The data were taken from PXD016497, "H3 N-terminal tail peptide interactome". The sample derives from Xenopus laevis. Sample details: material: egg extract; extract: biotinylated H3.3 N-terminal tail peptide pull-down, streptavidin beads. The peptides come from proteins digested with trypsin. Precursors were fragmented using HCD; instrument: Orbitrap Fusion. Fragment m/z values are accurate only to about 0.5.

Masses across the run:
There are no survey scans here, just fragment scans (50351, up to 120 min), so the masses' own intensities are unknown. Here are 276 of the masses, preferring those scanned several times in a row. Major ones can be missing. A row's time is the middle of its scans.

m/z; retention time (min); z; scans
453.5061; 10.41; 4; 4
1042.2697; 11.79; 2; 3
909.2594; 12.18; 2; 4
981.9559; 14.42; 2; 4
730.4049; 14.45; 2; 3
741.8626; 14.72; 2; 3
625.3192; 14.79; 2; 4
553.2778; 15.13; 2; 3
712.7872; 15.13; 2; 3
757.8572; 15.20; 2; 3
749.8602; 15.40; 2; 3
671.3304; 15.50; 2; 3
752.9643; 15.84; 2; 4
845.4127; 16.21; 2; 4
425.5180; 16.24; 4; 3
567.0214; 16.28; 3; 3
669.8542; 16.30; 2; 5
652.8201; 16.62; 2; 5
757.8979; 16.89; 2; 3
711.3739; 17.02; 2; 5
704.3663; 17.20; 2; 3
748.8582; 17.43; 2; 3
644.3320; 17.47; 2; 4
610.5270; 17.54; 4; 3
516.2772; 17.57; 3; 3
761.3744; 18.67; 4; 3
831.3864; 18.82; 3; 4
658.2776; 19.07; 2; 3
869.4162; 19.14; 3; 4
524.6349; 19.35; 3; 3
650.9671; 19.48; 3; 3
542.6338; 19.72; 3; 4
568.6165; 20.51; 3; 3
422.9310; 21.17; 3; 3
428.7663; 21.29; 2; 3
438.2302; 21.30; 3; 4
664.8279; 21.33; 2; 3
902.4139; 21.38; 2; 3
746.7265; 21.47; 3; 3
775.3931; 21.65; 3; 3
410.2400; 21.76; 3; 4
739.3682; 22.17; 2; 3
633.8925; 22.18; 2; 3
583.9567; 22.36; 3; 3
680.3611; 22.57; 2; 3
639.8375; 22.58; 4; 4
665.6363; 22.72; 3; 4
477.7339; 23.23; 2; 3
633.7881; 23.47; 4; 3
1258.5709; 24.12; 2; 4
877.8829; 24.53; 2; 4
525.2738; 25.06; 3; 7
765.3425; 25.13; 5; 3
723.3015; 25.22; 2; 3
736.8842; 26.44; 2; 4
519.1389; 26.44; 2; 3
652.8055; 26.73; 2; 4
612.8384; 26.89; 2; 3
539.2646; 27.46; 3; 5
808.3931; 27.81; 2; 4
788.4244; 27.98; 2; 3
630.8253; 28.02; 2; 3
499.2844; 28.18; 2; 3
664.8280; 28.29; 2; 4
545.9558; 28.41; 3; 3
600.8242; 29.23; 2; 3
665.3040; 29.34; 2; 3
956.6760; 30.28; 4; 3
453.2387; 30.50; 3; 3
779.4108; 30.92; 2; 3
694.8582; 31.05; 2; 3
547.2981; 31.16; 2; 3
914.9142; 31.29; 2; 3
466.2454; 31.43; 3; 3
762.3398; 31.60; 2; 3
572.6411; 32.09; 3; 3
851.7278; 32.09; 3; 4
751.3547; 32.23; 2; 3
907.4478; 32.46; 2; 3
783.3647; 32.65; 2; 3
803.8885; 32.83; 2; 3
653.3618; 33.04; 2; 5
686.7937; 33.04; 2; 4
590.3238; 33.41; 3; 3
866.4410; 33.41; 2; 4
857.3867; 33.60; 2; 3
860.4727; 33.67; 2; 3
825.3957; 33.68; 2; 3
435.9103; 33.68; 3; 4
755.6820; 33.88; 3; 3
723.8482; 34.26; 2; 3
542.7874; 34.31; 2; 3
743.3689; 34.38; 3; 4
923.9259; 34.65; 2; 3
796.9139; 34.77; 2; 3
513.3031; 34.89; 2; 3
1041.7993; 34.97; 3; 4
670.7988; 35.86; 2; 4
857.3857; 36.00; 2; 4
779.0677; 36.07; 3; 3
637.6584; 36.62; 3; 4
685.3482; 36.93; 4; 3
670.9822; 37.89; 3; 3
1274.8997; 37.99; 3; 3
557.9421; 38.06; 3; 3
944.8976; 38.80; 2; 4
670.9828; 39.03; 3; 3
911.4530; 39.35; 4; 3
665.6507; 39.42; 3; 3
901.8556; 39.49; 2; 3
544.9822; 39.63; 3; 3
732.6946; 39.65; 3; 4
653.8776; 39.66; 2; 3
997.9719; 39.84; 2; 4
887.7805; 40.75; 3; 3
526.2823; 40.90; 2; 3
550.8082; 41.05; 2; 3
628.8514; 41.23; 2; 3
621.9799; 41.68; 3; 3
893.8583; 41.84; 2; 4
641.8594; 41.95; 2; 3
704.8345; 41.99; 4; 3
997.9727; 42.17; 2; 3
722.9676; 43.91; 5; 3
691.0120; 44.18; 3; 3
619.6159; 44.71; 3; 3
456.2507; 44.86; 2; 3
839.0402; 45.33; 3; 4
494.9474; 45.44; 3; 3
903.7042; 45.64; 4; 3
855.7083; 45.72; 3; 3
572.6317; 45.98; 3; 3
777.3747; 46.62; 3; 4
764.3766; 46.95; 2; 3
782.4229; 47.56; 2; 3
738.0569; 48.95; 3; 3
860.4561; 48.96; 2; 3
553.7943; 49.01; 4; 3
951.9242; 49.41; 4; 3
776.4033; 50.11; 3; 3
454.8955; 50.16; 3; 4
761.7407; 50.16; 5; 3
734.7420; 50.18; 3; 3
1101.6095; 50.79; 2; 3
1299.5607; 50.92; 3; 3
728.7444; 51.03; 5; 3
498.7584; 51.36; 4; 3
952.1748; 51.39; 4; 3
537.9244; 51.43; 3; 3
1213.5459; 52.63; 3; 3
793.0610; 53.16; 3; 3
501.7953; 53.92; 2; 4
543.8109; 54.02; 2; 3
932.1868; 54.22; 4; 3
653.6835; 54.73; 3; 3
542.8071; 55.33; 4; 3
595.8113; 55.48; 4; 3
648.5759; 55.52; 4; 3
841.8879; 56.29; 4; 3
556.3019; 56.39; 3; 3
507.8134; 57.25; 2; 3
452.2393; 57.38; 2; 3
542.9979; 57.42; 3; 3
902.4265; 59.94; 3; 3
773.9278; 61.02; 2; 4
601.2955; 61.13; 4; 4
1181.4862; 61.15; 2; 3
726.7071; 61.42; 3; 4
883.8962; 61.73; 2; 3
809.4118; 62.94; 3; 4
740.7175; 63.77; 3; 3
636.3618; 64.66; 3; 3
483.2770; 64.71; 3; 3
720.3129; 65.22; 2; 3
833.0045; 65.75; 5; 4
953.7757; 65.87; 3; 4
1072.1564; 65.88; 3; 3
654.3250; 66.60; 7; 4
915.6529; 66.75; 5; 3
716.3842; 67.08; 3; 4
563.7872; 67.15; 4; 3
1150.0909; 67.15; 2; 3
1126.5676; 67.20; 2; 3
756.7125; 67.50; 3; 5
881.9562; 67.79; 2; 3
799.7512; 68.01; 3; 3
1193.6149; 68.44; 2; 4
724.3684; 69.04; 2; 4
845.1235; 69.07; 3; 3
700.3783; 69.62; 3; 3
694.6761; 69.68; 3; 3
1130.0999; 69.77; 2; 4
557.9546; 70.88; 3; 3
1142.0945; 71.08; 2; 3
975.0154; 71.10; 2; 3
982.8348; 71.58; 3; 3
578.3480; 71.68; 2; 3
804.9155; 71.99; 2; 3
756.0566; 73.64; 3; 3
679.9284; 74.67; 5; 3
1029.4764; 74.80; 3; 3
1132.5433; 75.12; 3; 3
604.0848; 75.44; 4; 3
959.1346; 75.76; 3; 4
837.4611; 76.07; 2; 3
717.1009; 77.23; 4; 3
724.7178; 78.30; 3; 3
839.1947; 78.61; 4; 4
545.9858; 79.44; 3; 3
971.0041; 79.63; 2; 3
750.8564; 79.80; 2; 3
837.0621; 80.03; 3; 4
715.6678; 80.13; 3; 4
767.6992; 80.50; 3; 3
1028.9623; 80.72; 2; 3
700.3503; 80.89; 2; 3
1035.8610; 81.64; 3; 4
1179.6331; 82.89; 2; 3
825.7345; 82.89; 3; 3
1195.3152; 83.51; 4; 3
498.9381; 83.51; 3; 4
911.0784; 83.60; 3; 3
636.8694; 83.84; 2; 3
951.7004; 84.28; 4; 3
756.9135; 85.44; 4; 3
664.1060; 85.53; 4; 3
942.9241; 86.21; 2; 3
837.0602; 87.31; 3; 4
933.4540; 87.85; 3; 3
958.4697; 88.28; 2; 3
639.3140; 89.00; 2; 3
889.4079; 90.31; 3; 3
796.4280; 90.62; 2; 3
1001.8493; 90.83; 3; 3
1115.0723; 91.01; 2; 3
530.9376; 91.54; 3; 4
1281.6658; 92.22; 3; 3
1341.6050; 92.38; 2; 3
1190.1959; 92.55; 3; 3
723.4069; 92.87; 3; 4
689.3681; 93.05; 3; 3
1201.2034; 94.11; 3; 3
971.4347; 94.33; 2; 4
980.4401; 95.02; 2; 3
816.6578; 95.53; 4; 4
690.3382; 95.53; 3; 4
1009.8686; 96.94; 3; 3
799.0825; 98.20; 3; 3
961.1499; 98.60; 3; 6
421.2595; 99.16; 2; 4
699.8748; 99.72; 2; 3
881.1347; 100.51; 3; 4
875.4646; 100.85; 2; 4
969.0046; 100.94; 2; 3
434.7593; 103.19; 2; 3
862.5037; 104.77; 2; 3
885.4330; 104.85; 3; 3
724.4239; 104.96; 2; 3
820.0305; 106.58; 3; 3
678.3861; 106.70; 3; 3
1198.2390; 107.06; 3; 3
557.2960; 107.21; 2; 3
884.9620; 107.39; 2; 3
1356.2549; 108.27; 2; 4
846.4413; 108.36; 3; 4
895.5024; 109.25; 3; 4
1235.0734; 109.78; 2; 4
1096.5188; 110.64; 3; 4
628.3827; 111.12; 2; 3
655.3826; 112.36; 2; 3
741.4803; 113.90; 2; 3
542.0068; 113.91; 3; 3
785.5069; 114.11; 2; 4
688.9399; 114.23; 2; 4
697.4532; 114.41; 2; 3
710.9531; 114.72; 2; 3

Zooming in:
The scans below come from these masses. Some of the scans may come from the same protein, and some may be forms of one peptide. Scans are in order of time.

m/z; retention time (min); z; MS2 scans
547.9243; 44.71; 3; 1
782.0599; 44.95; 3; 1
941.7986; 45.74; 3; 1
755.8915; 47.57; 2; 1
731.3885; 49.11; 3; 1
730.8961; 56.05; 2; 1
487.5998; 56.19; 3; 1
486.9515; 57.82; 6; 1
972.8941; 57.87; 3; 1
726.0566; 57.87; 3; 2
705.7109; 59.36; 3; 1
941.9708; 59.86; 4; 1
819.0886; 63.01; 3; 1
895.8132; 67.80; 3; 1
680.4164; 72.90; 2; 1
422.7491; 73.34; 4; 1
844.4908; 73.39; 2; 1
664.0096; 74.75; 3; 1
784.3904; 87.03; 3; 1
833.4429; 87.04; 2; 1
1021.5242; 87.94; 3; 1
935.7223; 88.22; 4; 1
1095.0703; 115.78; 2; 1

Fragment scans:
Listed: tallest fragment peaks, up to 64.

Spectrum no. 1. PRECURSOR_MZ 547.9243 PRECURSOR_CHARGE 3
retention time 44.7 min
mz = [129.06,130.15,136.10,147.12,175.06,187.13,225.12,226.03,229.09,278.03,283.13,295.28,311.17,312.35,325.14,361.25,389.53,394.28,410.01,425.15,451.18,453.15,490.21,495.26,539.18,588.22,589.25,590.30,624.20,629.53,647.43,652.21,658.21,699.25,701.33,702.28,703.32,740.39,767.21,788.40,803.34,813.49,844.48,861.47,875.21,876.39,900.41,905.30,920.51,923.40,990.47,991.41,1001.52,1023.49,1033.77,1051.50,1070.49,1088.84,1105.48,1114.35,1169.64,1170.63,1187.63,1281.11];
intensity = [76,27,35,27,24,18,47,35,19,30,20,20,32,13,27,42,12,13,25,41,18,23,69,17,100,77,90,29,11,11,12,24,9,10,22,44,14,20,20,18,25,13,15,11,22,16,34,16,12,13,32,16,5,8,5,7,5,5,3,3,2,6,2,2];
ID: SHGQELDSSIYFMK [very high, 99%]
Fragment assignments: y1-18 (129.06), immonium Y (136.10), y1 (147.12), b2 (225.12), y2 (278.03), b4 (410.01), y3 (425.15), b5 (539.18), y4 (588.22), b6 (652.21), y5 (701.33), b7 (767.21), y6 (788.40), y8 (990.47), y8 13C (991.41)

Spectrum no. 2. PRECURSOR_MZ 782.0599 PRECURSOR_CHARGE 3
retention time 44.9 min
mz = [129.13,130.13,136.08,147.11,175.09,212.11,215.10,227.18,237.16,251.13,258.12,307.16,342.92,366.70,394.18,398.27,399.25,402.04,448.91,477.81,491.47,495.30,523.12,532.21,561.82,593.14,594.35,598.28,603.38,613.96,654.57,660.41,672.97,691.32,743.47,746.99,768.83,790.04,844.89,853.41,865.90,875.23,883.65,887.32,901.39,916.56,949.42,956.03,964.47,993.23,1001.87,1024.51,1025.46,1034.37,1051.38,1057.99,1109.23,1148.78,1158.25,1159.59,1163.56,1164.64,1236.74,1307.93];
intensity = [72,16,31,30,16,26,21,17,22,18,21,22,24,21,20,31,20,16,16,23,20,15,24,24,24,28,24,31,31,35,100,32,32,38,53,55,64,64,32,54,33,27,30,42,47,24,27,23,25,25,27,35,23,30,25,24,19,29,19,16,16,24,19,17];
ID: QTISNAC[Trioxidation]GTIGLIHGVANNREK [low, 40%]; else something else [low, 60%]
Fragment assignments: y1-18 (129.13), y1 (147.11), b2-18 (212.11), y2-18 (258.12), b6-17 (598.28), y12^2+ (654.57), y5 (660.41), y15^2+ (790.04), y16^2+ (865.90), y8 (887.32), y17^2+ (901.39), y19^2+ (1001.87), y9 (1024.51), y9 13C (1025.46), y20^2+ (1057.99)

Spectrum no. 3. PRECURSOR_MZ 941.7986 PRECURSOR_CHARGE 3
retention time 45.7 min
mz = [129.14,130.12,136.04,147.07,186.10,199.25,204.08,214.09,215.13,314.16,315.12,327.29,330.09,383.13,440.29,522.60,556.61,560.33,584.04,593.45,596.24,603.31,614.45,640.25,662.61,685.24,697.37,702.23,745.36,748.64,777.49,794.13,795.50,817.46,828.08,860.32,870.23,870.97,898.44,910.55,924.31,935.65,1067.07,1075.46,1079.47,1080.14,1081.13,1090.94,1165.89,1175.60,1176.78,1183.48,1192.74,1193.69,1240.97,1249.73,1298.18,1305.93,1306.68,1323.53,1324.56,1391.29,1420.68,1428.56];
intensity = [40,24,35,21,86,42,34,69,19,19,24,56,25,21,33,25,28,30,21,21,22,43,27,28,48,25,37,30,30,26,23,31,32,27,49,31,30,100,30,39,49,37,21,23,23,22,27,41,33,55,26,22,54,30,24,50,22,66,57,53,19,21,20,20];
ID: NVIIWGNHSSTQYPDASHASVNLQGK [high, 90%]
Fragment assignments: y1-18 (129.14), immonium Y (136.04), y1 (147.07), a2 or y2-18 (186.10), y2 (204.08), b2 (214.09), y3-18 (314.16), y3-17 (315.12), b3 (327.29), b4 (440.29), y13^2+ (662.61), y7 (745.36), y22^3+ (795.50), y24^3+ (870.97), y22-18^2+ (1183.48), y22^2+ (1192.74), y24^2+ (1305.93), y13 (1323.53), y13 13C (1324.56)

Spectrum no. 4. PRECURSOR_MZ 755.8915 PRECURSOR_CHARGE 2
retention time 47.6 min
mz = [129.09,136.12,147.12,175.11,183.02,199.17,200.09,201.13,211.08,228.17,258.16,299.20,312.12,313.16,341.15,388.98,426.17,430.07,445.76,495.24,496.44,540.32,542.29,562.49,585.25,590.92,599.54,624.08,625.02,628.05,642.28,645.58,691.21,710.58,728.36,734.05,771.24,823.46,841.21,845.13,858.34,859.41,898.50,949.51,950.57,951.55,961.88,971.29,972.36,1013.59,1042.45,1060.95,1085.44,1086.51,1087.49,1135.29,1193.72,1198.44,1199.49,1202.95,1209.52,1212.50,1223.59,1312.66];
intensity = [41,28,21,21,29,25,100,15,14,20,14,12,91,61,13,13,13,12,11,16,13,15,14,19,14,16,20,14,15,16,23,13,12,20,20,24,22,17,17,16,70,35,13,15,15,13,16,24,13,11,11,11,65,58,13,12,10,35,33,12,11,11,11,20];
ID: AQIINISWSADHR [very high, 99%]
Fragment assignments: y1 (175.11), b2-17 (183.02), b2 (200.09), y2 (312.12), b4 (426.17), b5 (540.32), y5 (585.25), y6 (771.24), y7 (858.34), y7 13C (859.41), a8 (898.50), y8 (971.29), y8 13C (972.36), b9 (1013.59), y9 (1085.44), y10 (1198.44)

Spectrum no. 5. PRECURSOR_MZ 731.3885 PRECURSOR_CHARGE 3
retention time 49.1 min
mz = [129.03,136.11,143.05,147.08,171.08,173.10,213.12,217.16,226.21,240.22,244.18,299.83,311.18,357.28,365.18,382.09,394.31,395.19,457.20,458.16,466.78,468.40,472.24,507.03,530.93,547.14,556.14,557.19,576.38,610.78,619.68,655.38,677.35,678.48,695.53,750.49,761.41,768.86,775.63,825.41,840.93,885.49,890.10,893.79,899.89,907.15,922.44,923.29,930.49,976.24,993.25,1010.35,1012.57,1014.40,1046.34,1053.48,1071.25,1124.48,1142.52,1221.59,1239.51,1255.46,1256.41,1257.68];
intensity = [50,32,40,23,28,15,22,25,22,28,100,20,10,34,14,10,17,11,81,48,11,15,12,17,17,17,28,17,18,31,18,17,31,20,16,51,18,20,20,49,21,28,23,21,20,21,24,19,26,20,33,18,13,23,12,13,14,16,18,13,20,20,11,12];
ID: AAHNIGIAM[Oxidation]DTQQGLVVPNVK [very high, 99%]
Fragment assignments: y1-18 (129.03), b2 (143.05), y1 (147.08), y4 (457.20), b6-17 or b11-18^2+ (547.14), y6 (655.38), b7 (677.35), y7-18 (750.49), y8 (825.41), y17^2+ (899.89), b10 (1010.35), b12 (1239.51)

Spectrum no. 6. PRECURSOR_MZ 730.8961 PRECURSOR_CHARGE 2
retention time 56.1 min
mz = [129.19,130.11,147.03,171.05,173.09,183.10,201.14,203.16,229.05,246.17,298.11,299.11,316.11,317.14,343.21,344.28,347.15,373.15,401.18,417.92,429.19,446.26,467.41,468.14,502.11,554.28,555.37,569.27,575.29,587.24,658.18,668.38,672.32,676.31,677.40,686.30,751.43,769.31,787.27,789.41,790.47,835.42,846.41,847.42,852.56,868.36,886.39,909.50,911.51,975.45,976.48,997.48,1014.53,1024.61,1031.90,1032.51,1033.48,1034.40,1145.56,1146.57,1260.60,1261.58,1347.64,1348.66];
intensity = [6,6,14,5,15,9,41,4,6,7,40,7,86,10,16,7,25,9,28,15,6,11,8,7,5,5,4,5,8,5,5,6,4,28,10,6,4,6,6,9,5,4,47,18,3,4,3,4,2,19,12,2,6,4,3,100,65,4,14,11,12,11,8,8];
ID: LSDIGEGITEVTVK [very high, 99%]
Fragment assignments: y1 (147.03), a2 (173.09), b2-18 (183.10), b2 (201.14), y2-17 (229.05), y2 (246.17), b3-18 (298.11), b3 (316.11), y3 (347.15), a4 (401.18), y4 (446.26), b5-18 (468.14), y5 (575.29), a6 (587.24), b7 (672.32), y6 (676.31), y6 13C (677.40), y7 (789.41), y7 13C (790.47), y8 (846.41), y8 13C (847.42), b9-18 (868.36), b9 (886.39), y9 (975.45), y9 13C (976.48), b10-18 (997.48), y10-18 (1014.53), y10 (1032.51), y10 13C (1033.48), y11 (1145.56), y11 13C (1146.57), y12 (1260.60), y12 13C (1261.58), y13 (1347.64), y13 13C (1348.66)

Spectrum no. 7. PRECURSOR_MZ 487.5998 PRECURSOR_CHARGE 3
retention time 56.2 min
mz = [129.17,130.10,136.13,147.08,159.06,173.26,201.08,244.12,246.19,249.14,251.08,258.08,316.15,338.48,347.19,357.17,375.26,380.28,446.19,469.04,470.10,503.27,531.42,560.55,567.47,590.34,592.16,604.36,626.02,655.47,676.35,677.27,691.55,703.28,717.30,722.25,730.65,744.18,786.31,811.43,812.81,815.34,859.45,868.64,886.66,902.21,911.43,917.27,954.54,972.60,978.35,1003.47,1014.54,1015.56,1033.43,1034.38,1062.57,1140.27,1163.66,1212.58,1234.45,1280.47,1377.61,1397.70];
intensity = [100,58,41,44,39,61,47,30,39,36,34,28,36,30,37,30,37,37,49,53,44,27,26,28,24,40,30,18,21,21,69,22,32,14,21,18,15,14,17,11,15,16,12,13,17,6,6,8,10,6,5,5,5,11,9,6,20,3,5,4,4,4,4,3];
Same neutral mass as scan 6, in a different charge state and at about the same time. Shared peaks include scan 6's b2, b3, y1, y2, y3, y4 and y6.
ID: LSDIGEGITEVTVK [very high, 99%]
Fragment assignments: y1 (147.08), b2 (201.08), y2 (246.19), b3 (316.15), y3 (347.19), y4 (446.19), y6 (676.35), y6 13C (677.27), y10-18 (1014.54), b10 (1015.56)

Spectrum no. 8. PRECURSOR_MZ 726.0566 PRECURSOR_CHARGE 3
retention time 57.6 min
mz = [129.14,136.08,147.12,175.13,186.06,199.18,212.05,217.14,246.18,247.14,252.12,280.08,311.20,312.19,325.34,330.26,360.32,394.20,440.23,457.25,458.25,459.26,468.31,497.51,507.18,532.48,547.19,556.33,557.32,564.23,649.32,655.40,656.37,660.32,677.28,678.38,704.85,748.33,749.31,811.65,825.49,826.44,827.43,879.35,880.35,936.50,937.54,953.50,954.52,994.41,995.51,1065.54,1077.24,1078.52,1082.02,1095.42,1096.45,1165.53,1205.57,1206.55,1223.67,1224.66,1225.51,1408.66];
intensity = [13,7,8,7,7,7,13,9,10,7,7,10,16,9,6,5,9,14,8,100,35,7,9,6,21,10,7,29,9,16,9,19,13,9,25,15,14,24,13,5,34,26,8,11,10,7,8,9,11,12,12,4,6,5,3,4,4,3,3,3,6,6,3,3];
Relative to scan 5, this peptide measures about 16.00 Da lighter. Recurring here: that scan's b7, y1, y4, y6 and y8. Moved by the same mass: scan 5's b10 to 994.41, b12 to 1223.67.
ID: AAHNIGIAMDTQQGLVVPNVK [very high, 99%]
Fragment assignments: y1-18 (129.14), y1 (147.12), y2 (246.18), a3 (252.12), b3 (280.08), y3 (360.32), b4 (394.20), y4-17 or b9^2+ (440.23), y4 (457.25), y4 13C (458.25), b5 (507.18), b6-17 (547.19), y5 (556.33), y5 13C (557.32), b6 (564.23), y12^2+ or a7 (649.32), y6 (655.40), b7-17 (660.32), b7 (677.28), b14^2+ (704.85), b8 (748.33), b8 13C (749.31), y8 (825.49), b9 (879.35), y9-17 (936.50), y9 (953.50), b10 (994.41), b11-17 (1078.52), b11 (1095.42), y11-17 (1165.53), b12-18 (1205.57), b12-17 (1206.55), b12 (1223.67), b12 13C (1224.66), b14 (1408.66)

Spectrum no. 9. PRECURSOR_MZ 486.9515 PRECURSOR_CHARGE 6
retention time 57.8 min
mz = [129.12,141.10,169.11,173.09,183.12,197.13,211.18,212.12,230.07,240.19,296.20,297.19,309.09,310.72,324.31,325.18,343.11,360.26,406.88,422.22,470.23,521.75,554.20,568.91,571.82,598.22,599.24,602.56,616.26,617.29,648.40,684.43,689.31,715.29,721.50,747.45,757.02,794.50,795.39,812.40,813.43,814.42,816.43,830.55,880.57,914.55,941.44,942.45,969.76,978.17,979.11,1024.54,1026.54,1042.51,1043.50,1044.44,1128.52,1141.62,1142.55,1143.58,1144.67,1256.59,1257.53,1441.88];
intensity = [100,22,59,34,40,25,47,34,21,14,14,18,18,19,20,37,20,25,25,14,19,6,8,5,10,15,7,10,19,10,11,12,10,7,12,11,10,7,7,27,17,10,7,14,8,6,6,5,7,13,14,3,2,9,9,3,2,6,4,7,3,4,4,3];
ID: AASIPAPLIKPVVFAGKDVTEPVKGFHK [very high, 99%]
Fragment assignments: y1-18 (129.12), b3 (230.07), b4-18 (325.18), b4 (343.11), y7^2+ (406.88), b5-18 (422.22), y4-18 (470.23), y9^2+ (521.75), y5-18 (598.22), y5 (616.26), y6 (715.29), b8 or y13^2+ (721.50), y14^2+ (757.02), y7-18 (794.50), y7 (812.40), y7 13C (813.43), b9-18 (816.43), y15^2+ (830.55), y8 (941.44), y18^2+ (978.17), y9-18 (1024.54), y9 (1042.51), y11 (1256.59), y13 (1441.88)

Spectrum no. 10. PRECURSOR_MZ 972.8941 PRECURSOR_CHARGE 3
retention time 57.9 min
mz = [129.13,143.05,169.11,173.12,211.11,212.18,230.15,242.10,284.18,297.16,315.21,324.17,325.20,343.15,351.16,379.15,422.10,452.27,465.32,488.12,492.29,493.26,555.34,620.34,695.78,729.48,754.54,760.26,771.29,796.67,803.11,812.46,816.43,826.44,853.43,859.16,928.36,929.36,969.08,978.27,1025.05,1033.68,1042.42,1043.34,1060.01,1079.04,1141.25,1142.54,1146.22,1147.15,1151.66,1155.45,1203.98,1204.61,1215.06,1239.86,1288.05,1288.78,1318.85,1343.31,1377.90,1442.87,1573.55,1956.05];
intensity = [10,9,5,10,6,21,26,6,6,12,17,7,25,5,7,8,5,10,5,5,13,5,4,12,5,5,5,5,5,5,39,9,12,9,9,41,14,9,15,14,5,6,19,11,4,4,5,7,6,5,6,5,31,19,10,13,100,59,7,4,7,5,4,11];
The same neutral mass as scan 9, in a different charge state and at about the same time. The peaks in common include that scan's b3, b4, y7 and y18^2+.
ID: AASIPAPLIKPVVFAGKDVTEPVKGFHK [high, 90%]
Fragment assignments: y1-18 (129.13), b2 (143.05), b3-18 (212.18), b3 (230.15), y2 (284.18), a4 (315.21), b4-18 (325.20), b4 (343.15), b5-18 (422.10), y4 (488.12), b15-18^2+ (729.48), y22^3+ (803.11), y7 (812.46), b9-18 (816.43), y23^3+ (826.44), y24^3+ (859.16), y18-18^2+ (969.08), y18^2+ (978.27), y9 or y19^2+ (1042.42), y21-18^2+ (1146.22), b23^2+ (1151.66), y21^2+ (1155.45), y22^2+ (1203.98), b24^2+ (1215.06), y24^2+ (1288.05)

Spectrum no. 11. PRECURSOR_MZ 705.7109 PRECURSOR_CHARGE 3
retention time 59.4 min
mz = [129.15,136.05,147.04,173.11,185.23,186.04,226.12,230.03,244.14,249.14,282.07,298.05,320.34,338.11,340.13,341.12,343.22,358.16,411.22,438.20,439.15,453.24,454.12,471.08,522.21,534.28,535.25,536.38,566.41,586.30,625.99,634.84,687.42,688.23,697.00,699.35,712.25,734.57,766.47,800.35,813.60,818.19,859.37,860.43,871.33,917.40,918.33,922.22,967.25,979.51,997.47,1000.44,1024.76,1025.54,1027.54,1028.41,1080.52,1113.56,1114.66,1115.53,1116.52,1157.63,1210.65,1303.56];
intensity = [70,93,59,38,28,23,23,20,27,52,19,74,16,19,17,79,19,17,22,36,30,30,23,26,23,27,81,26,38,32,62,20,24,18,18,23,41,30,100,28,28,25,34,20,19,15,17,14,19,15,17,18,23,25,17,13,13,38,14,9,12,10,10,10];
ID: QTGAILPPSPQM[Oxidation]EITPPPPK [very high, 99%]
Fragment assignments: y1 (147.04), y2-18 (226.12), b2 (230.03), y2 (244.14), b4-18 (340.13), y3 (341.12), b4 (358.16), y4 (438.20), b5-18 (453.24), b5 (471.08), y5 (535.25), y5 13C (536.38), y11^2+ (625.99), y14^2+ (766.47), y9 (1025.54)

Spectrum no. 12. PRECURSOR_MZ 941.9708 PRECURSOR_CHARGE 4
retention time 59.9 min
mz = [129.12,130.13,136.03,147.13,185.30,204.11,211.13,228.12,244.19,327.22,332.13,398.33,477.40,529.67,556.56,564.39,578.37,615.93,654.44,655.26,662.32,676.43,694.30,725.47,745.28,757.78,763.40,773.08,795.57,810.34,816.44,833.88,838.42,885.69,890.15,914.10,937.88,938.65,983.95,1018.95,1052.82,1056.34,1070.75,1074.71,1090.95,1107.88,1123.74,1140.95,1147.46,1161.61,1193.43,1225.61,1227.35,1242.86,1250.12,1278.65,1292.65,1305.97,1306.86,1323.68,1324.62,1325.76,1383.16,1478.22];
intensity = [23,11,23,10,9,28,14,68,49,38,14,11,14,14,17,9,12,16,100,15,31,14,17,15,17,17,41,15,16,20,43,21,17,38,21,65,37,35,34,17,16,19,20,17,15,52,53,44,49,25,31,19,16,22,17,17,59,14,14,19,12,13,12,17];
Compared with scan 3, the neutral mass is about 941.48 Da heavier. The peaks in common include scan 3's y1, y2, y7, y13, y13^2+, y22^3+ and y24^2+.
ID: LNVASDDVKNVIIWGNHSSTQYPDASHASVNLQGK [very high, 99%]
Fragment assignments: y1-18 (129.12), immonium Y (136.03), y1 (147.13), y2 (204.11), b2-17 (211.13), b2 (228.12), b3 (327.22), y3 (332.13), b4 (398.33), y9^2+ (477.40), y11^2+ (556.56), b11^2+ (578.37), y13^2+ (662.32), y19^3+ (676.43), y7 (745.28), y22^3+ (795.57), y8 (816.44), b24^3+ (885.69), b27^3+ (983.95), b10 or y29^3+ (1056.34), b31^3+ (1107.88), y24^2+ (1305.97), y13 (1323.68), y13 13C (1324.62)

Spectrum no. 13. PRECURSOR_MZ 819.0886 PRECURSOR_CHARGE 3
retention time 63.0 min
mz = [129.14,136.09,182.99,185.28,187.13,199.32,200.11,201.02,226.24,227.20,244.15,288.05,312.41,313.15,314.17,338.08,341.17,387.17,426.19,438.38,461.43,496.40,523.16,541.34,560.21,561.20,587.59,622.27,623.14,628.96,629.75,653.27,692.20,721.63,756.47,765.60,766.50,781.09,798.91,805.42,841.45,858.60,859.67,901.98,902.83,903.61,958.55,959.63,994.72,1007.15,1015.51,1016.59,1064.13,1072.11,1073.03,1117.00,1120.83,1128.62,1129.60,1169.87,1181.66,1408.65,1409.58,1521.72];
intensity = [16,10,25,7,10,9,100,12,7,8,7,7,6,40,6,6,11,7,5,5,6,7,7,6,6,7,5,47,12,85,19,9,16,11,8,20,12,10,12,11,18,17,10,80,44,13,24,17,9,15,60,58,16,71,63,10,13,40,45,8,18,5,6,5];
ID: AQIINISWSADHRIIDGATMSR [very high, 99%]
Fragment assignments: b2-17 (182.99), b2 (200.11), y2-18 (244.15), b3 (313.15), b4 (426.19), b5-17 (523.16), y10^2+ (560.21), y6 (622.27), y6 13C (623.14), y11^2+ (628.96), b6 (653.27), y13^2+ (721.63), y14-18^2+ (756.47), y14^2+ (765.60), y15^2+ (858.60), y16^2+ (901.98), y17^2+ (958.55), y18^2+ (1015.51), y19^2+ (1072.11), y20^2+ (1128.62), b11-18 (1181.66)

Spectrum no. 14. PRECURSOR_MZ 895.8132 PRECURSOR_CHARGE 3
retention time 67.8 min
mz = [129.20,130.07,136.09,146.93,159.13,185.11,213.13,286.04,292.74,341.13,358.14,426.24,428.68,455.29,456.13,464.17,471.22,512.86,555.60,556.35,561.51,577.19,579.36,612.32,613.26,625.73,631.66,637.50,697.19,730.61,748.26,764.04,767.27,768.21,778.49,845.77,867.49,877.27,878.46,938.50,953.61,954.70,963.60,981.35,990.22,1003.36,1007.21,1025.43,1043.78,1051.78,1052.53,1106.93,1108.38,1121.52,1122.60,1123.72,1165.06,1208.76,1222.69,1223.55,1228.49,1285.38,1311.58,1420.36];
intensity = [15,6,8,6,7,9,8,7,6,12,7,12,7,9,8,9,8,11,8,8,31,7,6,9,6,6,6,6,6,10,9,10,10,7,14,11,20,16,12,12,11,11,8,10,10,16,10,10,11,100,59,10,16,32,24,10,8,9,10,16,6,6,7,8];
Relative to scan 11, this peptide measures about 570.31 Da heavier. Recurring here: scan 11's b4 and b5. Moved by the same mass, divided by the ion's charge: that scan's y14^2+ to 1051.78 (y19^2+ here).
ID: QTGAILPPSPQMEITPPPPKLETSR [high, 90%]
Fragment assignments: b2-17 (213.13), b6^2+ (292.74), b4-17 or b7^2+ (341.13), b4 (358.14), b5 (471.22), y9^2+ (512.86), y10^2+ (561.51), b8 (778.49), y18^2+ (1003.36), y19^2+ (1051.78), y20^2+ (1108.38), y10 (1121.52), y10 13C (1122.60), y21^2+ (1165.06), y11 (1222.69), y23^2+ (1228.49)

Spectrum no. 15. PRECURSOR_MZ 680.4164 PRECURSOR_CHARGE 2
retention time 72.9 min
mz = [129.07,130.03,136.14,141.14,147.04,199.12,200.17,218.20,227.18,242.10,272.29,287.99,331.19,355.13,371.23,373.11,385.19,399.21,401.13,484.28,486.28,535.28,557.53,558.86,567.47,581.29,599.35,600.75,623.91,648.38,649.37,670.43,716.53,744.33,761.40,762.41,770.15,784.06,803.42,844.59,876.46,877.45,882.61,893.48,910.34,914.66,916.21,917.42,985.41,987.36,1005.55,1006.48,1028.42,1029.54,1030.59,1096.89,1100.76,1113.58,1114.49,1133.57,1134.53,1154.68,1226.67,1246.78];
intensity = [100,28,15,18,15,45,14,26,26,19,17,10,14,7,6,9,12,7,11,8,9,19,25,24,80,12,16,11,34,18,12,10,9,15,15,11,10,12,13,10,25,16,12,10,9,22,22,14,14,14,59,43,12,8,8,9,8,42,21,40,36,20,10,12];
ID: ILKEDILGFLAK [very high, 99%]
Fragment assignments: y1-18 (129.07), y1 (147.04), a2 (199.12), y2 (218.20), b2 (227.18), y3 (331.19), b3 (355.13), b4 (484.28), y5 (535.28), y10^2+ (567.47), b5-18 (581.29), b5 (599.35), y11^2+ (623.91), y6 (648.38), y7 (761.40), y8 (876.46), y8 13C (877.45), b8 (882.61), y9 (1005.55), y9 13C (1006.48), b9 (1029.54), y10 (1133.57), y10 13C (1134.53), y11 (1246.78)

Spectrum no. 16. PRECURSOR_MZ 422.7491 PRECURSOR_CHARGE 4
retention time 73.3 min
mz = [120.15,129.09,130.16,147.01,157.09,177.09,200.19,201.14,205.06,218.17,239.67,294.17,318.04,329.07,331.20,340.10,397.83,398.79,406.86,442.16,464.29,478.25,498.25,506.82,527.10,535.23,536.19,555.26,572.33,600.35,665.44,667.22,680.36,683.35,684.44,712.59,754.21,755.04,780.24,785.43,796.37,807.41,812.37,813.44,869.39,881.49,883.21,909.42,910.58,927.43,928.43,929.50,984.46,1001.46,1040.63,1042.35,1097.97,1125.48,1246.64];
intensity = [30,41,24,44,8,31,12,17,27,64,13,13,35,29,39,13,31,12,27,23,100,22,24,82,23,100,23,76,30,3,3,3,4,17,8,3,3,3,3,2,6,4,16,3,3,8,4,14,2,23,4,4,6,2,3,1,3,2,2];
Relative to scan 15, the neutral mass is about 328.15 Da heavier. Shared peaks include that scan's y1, y2, y3, y5 and y11. Shifted by that mass: scan 15's b2 to 555.26 (b5 here), b3 to 683.35 (b6 here), b4 to 812.37 (b7 here), b5 to 927.43 (b8 here).
ID: DGRILKEDILGFLAK [very high, 99%]
Fragment assignments: immonium F (120.15), y1-18 (129.09), y1 (147.01), y2-17 (201.14), y2 (218.17), y4^2+ (239.67), b3 (329.07), y3 (331.20), b7-18^2+ (397.83), b7^2+ (406.86), b4 (442.16), b8^2+ (464.29), y4 (478.25), y5 (535.23), y5 13C (536.19), b5 (555.26), b6-18 (665.44), y12^2+ (680.36), b6 (683.35), b6 13C (684.44), b7 (812.37), b7 13C (813.44), b8-18 (909.42), b8-18 13C (910.58), b8 (927.43), b8 13C (928.43), b9 (1040.63), y11 (1246.64)

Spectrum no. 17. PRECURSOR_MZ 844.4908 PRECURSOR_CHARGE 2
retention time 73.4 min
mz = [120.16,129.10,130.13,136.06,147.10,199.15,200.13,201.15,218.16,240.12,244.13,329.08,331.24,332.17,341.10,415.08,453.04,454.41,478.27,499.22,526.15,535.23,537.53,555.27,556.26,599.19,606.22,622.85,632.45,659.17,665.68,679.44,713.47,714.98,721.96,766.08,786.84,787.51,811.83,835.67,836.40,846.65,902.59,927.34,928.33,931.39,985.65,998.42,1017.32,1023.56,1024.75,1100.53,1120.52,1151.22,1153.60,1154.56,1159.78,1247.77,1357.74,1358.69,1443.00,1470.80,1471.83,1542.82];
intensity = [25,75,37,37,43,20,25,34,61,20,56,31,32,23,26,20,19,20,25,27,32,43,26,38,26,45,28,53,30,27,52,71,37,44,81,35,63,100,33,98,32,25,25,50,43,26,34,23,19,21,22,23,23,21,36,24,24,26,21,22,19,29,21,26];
The same neutral mass as scan 16, in a different charge state and at about the same time. Shared peaks include scan 16's b3, b5, b8, y1, y2, y3, y4 and y5.
ID: DGRILKEDILGFLAK [very high, 99%]
Fragment assignments: immonium F (120.16), y1-18 (129.10), y1 (147.10), y2-18 (200.13), y2 (218.16), b3 (329.08), y3 (331.24), y4 (478.27), y5 (535.23), b5 (555.27), b12^2+ (679.44), y14^2+ (786.84), parent-18^2+ (835.67), parent-17^2+ (836.40), b8 (927.34), b9-17 (1023.56), b10 (1153.60), b10 13C (1154.56), b12 (1357.74), b12 13C (1358.69), b13 (1470.80), b13 13C (1471.83)

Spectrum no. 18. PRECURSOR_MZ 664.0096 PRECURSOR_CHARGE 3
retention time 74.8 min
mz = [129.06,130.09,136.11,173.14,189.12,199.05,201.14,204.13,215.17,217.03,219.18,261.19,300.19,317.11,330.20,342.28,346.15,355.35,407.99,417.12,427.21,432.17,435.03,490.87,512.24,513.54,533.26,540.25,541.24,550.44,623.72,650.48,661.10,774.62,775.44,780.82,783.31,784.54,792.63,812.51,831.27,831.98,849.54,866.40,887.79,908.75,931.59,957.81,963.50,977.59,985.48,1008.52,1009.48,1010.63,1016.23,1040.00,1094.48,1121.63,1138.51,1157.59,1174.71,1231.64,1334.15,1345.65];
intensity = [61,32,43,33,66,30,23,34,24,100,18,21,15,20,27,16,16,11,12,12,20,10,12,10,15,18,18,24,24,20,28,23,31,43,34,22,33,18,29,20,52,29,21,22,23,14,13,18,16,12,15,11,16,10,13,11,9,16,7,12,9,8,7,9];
ID: SEIISDSHIQSIFTDIGK [very high, 99%]
Fragment assignments: y1-18 (129.06), a2 (189.12), b2-18 (199.05), y2 (204.13), b2 (217.03), y3-17 (300.19), y3 (317.11), b3 (330.20), y4 (432.17), b5-18 (512.24), y5 (533.26), y14^2+ (774.62), y15^2+ (831.27), y16^2+ (887.79), y9 (1008.52), y10 (1121.63), y12 (1345.65)

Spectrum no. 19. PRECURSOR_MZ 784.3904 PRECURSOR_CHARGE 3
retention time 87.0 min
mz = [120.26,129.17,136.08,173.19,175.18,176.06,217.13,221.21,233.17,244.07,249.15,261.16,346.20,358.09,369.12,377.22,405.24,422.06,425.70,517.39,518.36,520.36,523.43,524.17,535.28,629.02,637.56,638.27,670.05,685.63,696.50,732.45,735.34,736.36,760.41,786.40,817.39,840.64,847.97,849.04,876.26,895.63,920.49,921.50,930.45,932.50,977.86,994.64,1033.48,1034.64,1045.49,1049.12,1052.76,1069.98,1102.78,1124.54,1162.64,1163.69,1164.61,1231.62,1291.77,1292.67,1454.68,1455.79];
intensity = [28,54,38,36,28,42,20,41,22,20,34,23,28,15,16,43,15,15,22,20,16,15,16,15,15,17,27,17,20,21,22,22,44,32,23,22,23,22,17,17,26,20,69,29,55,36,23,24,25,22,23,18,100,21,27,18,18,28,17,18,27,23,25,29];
ID: FTDEYQLYEELGKGAFSVVR [moderate, 70%]; else FTDEYQLYEEIGKGAFSVVR [very low, 25%]
Fragment assignments under the best match: immonium Y (136.08), y1 (175.18), a2 (221.21), b2 (249.15), b3-18 (346.20), y10^2+ (517.39), y14^3+ (523.43), b5-18 (638.27), y7 (735.34), y9 (920.49), y9 13C (921.50), y16^2+ (930.45), y17^2+ (994.64), y10 (1033.48), y19^2+ (1102.78), y11 (1162.64), y12 (1291.77), y12 13C (1292.67), y13 (1454.68)

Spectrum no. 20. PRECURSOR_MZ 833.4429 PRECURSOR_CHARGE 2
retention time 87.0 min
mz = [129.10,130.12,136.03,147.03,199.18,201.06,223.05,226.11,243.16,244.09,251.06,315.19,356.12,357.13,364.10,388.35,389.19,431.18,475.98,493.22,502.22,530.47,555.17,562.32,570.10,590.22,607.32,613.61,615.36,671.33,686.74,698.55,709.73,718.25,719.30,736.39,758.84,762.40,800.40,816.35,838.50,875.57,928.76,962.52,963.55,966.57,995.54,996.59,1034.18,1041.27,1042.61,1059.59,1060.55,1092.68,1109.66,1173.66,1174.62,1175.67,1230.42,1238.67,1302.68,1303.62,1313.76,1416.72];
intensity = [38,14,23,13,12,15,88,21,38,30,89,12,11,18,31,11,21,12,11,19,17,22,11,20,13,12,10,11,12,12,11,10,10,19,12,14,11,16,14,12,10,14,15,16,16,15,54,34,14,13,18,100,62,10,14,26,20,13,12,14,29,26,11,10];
ID: SYLENPSLM[Oxidation]LLELK [very high, 99%]
Fragment assignments: y1-18 (129.10), immonium Y (136.03), y1 (147.03), a2 (223.05), y2-17 (243.16), b2 (251.06), b3 (364.10), y3 (389.19), b4 (493.22), y4 (502.22), y9^2+ (530.47), b5-17 (590.22), b5 (607.32), y5 (615.36), y6 (762.40), y7 (875.57), y8 (962.52), y9 (1059.59), y9 13C (1060.55), y10 (1173.66), y10 13C (1174.62), y11 (1302.68), y11 13C (1303.62)

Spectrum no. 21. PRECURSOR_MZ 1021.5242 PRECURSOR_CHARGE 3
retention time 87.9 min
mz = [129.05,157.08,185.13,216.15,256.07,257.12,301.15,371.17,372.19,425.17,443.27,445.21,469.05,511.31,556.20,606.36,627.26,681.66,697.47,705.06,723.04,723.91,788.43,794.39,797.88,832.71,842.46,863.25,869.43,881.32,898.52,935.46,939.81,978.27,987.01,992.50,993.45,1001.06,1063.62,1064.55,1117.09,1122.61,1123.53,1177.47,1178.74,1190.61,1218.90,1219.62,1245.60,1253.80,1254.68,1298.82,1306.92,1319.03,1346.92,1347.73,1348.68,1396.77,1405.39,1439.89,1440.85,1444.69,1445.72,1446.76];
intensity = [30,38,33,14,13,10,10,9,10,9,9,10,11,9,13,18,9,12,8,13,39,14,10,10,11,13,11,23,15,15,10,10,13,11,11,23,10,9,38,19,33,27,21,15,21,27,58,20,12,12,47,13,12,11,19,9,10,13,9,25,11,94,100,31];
ID: AIADGQAGFGSDTLSKVPGINSIEQGMTGLK [high, 90%]
Fragment assignments: y1-18 (129.05), a2 (157.08), b2 (185.13), b3 (256.07), b4 (371.17), b6 (556.20), y6 (606.36), b7 (627.26), y14^2+ (723.04), y8 (863.25), y19^2+ (987.01), y10 (1063.62), y10 13C (1064.55), y11 (1177.47), y23^2+ (1190.61), y24^2+ (1218.90), y27^2+ (1346.92), y29^2+ (1439.89), y14 (1444.69), y14 13C (1445.72)

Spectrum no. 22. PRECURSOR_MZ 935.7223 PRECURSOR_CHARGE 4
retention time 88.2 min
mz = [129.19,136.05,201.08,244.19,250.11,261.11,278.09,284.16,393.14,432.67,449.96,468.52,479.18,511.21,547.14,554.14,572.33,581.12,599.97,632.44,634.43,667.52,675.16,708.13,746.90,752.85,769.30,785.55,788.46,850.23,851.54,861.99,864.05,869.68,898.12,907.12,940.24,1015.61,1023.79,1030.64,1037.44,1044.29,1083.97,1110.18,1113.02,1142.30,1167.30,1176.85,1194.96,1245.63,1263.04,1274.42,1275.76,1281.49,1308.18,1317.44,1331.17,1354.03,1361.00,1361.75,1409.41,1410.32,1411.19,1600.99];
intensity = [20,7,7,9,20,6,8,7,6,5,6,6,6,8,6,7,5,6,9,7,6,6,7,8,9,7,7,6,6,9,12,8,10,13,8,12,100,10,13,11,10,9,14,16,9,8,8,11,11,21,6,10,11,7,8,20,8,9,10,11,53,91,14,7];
ID: NYDGESSAVPSSSQIEILELRDLEKEYVLAQTR [high, 90%]
Fragment assignments: immonium Y (136.05), a2 (250.11), b2-17 (261.11), b2 (278.09), b3 (393.14), b30^3+ (1113.02), b13 (1281.49), y22^2+ or b24^2+ (1317.44), y23^2+ (1361.00), y24^2+ (1409.41)

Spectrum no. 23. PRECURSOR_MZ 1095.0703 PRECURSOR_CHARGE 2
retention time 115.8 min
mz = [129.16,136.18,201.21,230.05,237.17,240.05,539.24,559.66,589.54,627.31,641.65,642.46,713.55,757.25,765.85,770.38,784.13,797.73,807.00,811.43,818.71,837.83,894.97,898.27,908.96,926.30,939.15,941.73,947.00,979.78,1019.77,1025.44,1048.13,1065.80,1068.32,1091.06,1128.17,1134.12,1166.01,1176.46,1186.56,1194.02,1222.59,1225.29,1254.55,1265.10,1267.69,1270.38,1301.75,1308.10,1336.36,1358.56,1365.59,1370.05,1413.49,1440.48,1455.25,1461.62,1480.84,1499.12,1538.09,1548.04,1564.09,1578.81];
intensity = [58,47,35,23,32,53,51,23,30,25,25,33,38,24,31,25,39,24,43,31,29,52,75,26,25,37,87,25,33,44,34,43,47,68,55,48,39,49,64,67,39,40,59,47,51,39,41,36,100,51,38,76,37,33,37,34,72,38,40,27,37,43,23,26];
ID: no reliable match

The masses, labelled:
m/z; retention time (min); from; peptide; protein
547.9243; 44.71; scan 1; SHGQELDSSIYFMK; uchl3.L
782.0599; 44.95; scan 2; QTISNAC[Trioxidation]GTIGLIHGVANNREK (only a guess); uchl3.L, if the peptide is right
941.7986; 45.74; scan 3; NVIIWGNHSSTQYPDASHASVNLQGK; mdh1.L
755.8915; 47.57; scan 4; AQIINISWSADHR; dbt.L
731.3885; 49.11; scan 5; AAHNIGIAM[Oxidation]DTQQGLVVPNVK; dbt.L
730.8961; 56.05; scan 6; LSDIGEGITEVTVK; dbt.L
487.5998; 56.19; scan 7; LSDIGEGITEVTVK; dbt.L
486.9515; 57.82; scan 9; AASIPAPLIKPVVFAGKDVTEPVKGFHK; dbt.L
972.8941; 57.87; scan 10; AASIPAPLIKPVVFAGKDVTEPVKGFHK; dbt.L
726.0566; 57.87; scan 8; AAHNIGIAMDTQQGLVVPNVK; dbt.L
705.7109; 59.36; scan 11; QTGAILPPSPQM[Oxidation]EITPPPPK; dbt.L
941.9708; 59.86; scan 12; LNVASDDVKNVIIWGNHSSTQYPDASHASVNLQGK; mdh1.L
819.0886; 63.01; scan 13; AQIINISWSADHRIIDGATMSR; dbt.L
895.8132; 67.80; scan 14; QTGAILPPSPQMEITPPPPKLETSR; dbt.L
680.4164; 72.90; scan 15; ILKEDILGFLAK; dbt.L
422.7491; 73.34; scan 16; DGRILKEDILGFLAK; dbt.L
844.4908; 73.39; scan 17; DGRILKEDILGFLAK; dbt.L
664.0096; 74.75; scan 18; SEIISDSHIQSIFTDIGK; Nuclear pore complex protein Nup160 (A0A974HN51)
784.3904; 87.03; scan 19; FTDEYQLYEELGKGAFSVVR (I or L uncertain); calcium/calmodulin-dependent protein kinase (A0A974CBL3)
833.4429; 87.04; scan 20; SYLENPSLM[Oxidation]LLELK; dbt.L
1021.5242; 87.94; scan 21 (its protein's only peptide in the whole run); AIADGQAGFGSDTLSKVPGINSIEQGMTGLK; ythdf3.S (rests on one peptide)
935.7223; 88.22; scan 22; NYDGESSAVPSSSQIEILELRDLEKEYVLAQTR; Nuclear pore complex protein Nup160 (A0A974HN51)
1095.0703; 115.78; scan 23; unknown; -

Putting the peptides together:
- Scans 3 and 12: 2 peptides of Malate dehydrogenase (mdh1.L, A0A8J0QHL7). These scans cover residues 171-205 of its 353 residues.
- Scans 4, 5, 6, 7, 8, 9, 10, 11, 13, 14, 15, 16, 17 and 20: 10 peptides of Dihydrolipoamide acetyltransferase component of pyruvate dehydrogenase complex (dbt.L, Q642P5). These scans cover residues 68-81, 198-237, 244-271, 350-370, 451-472 and 479-492 of its 492 residues.
- Scans 18 and 22: 2 peptides of Nuclear pore complex protein Nup160 (XELAEV_18021930mg, A0A974HN51). These scans cover residues 175-192 and 1156-1188 of its 1435 residues.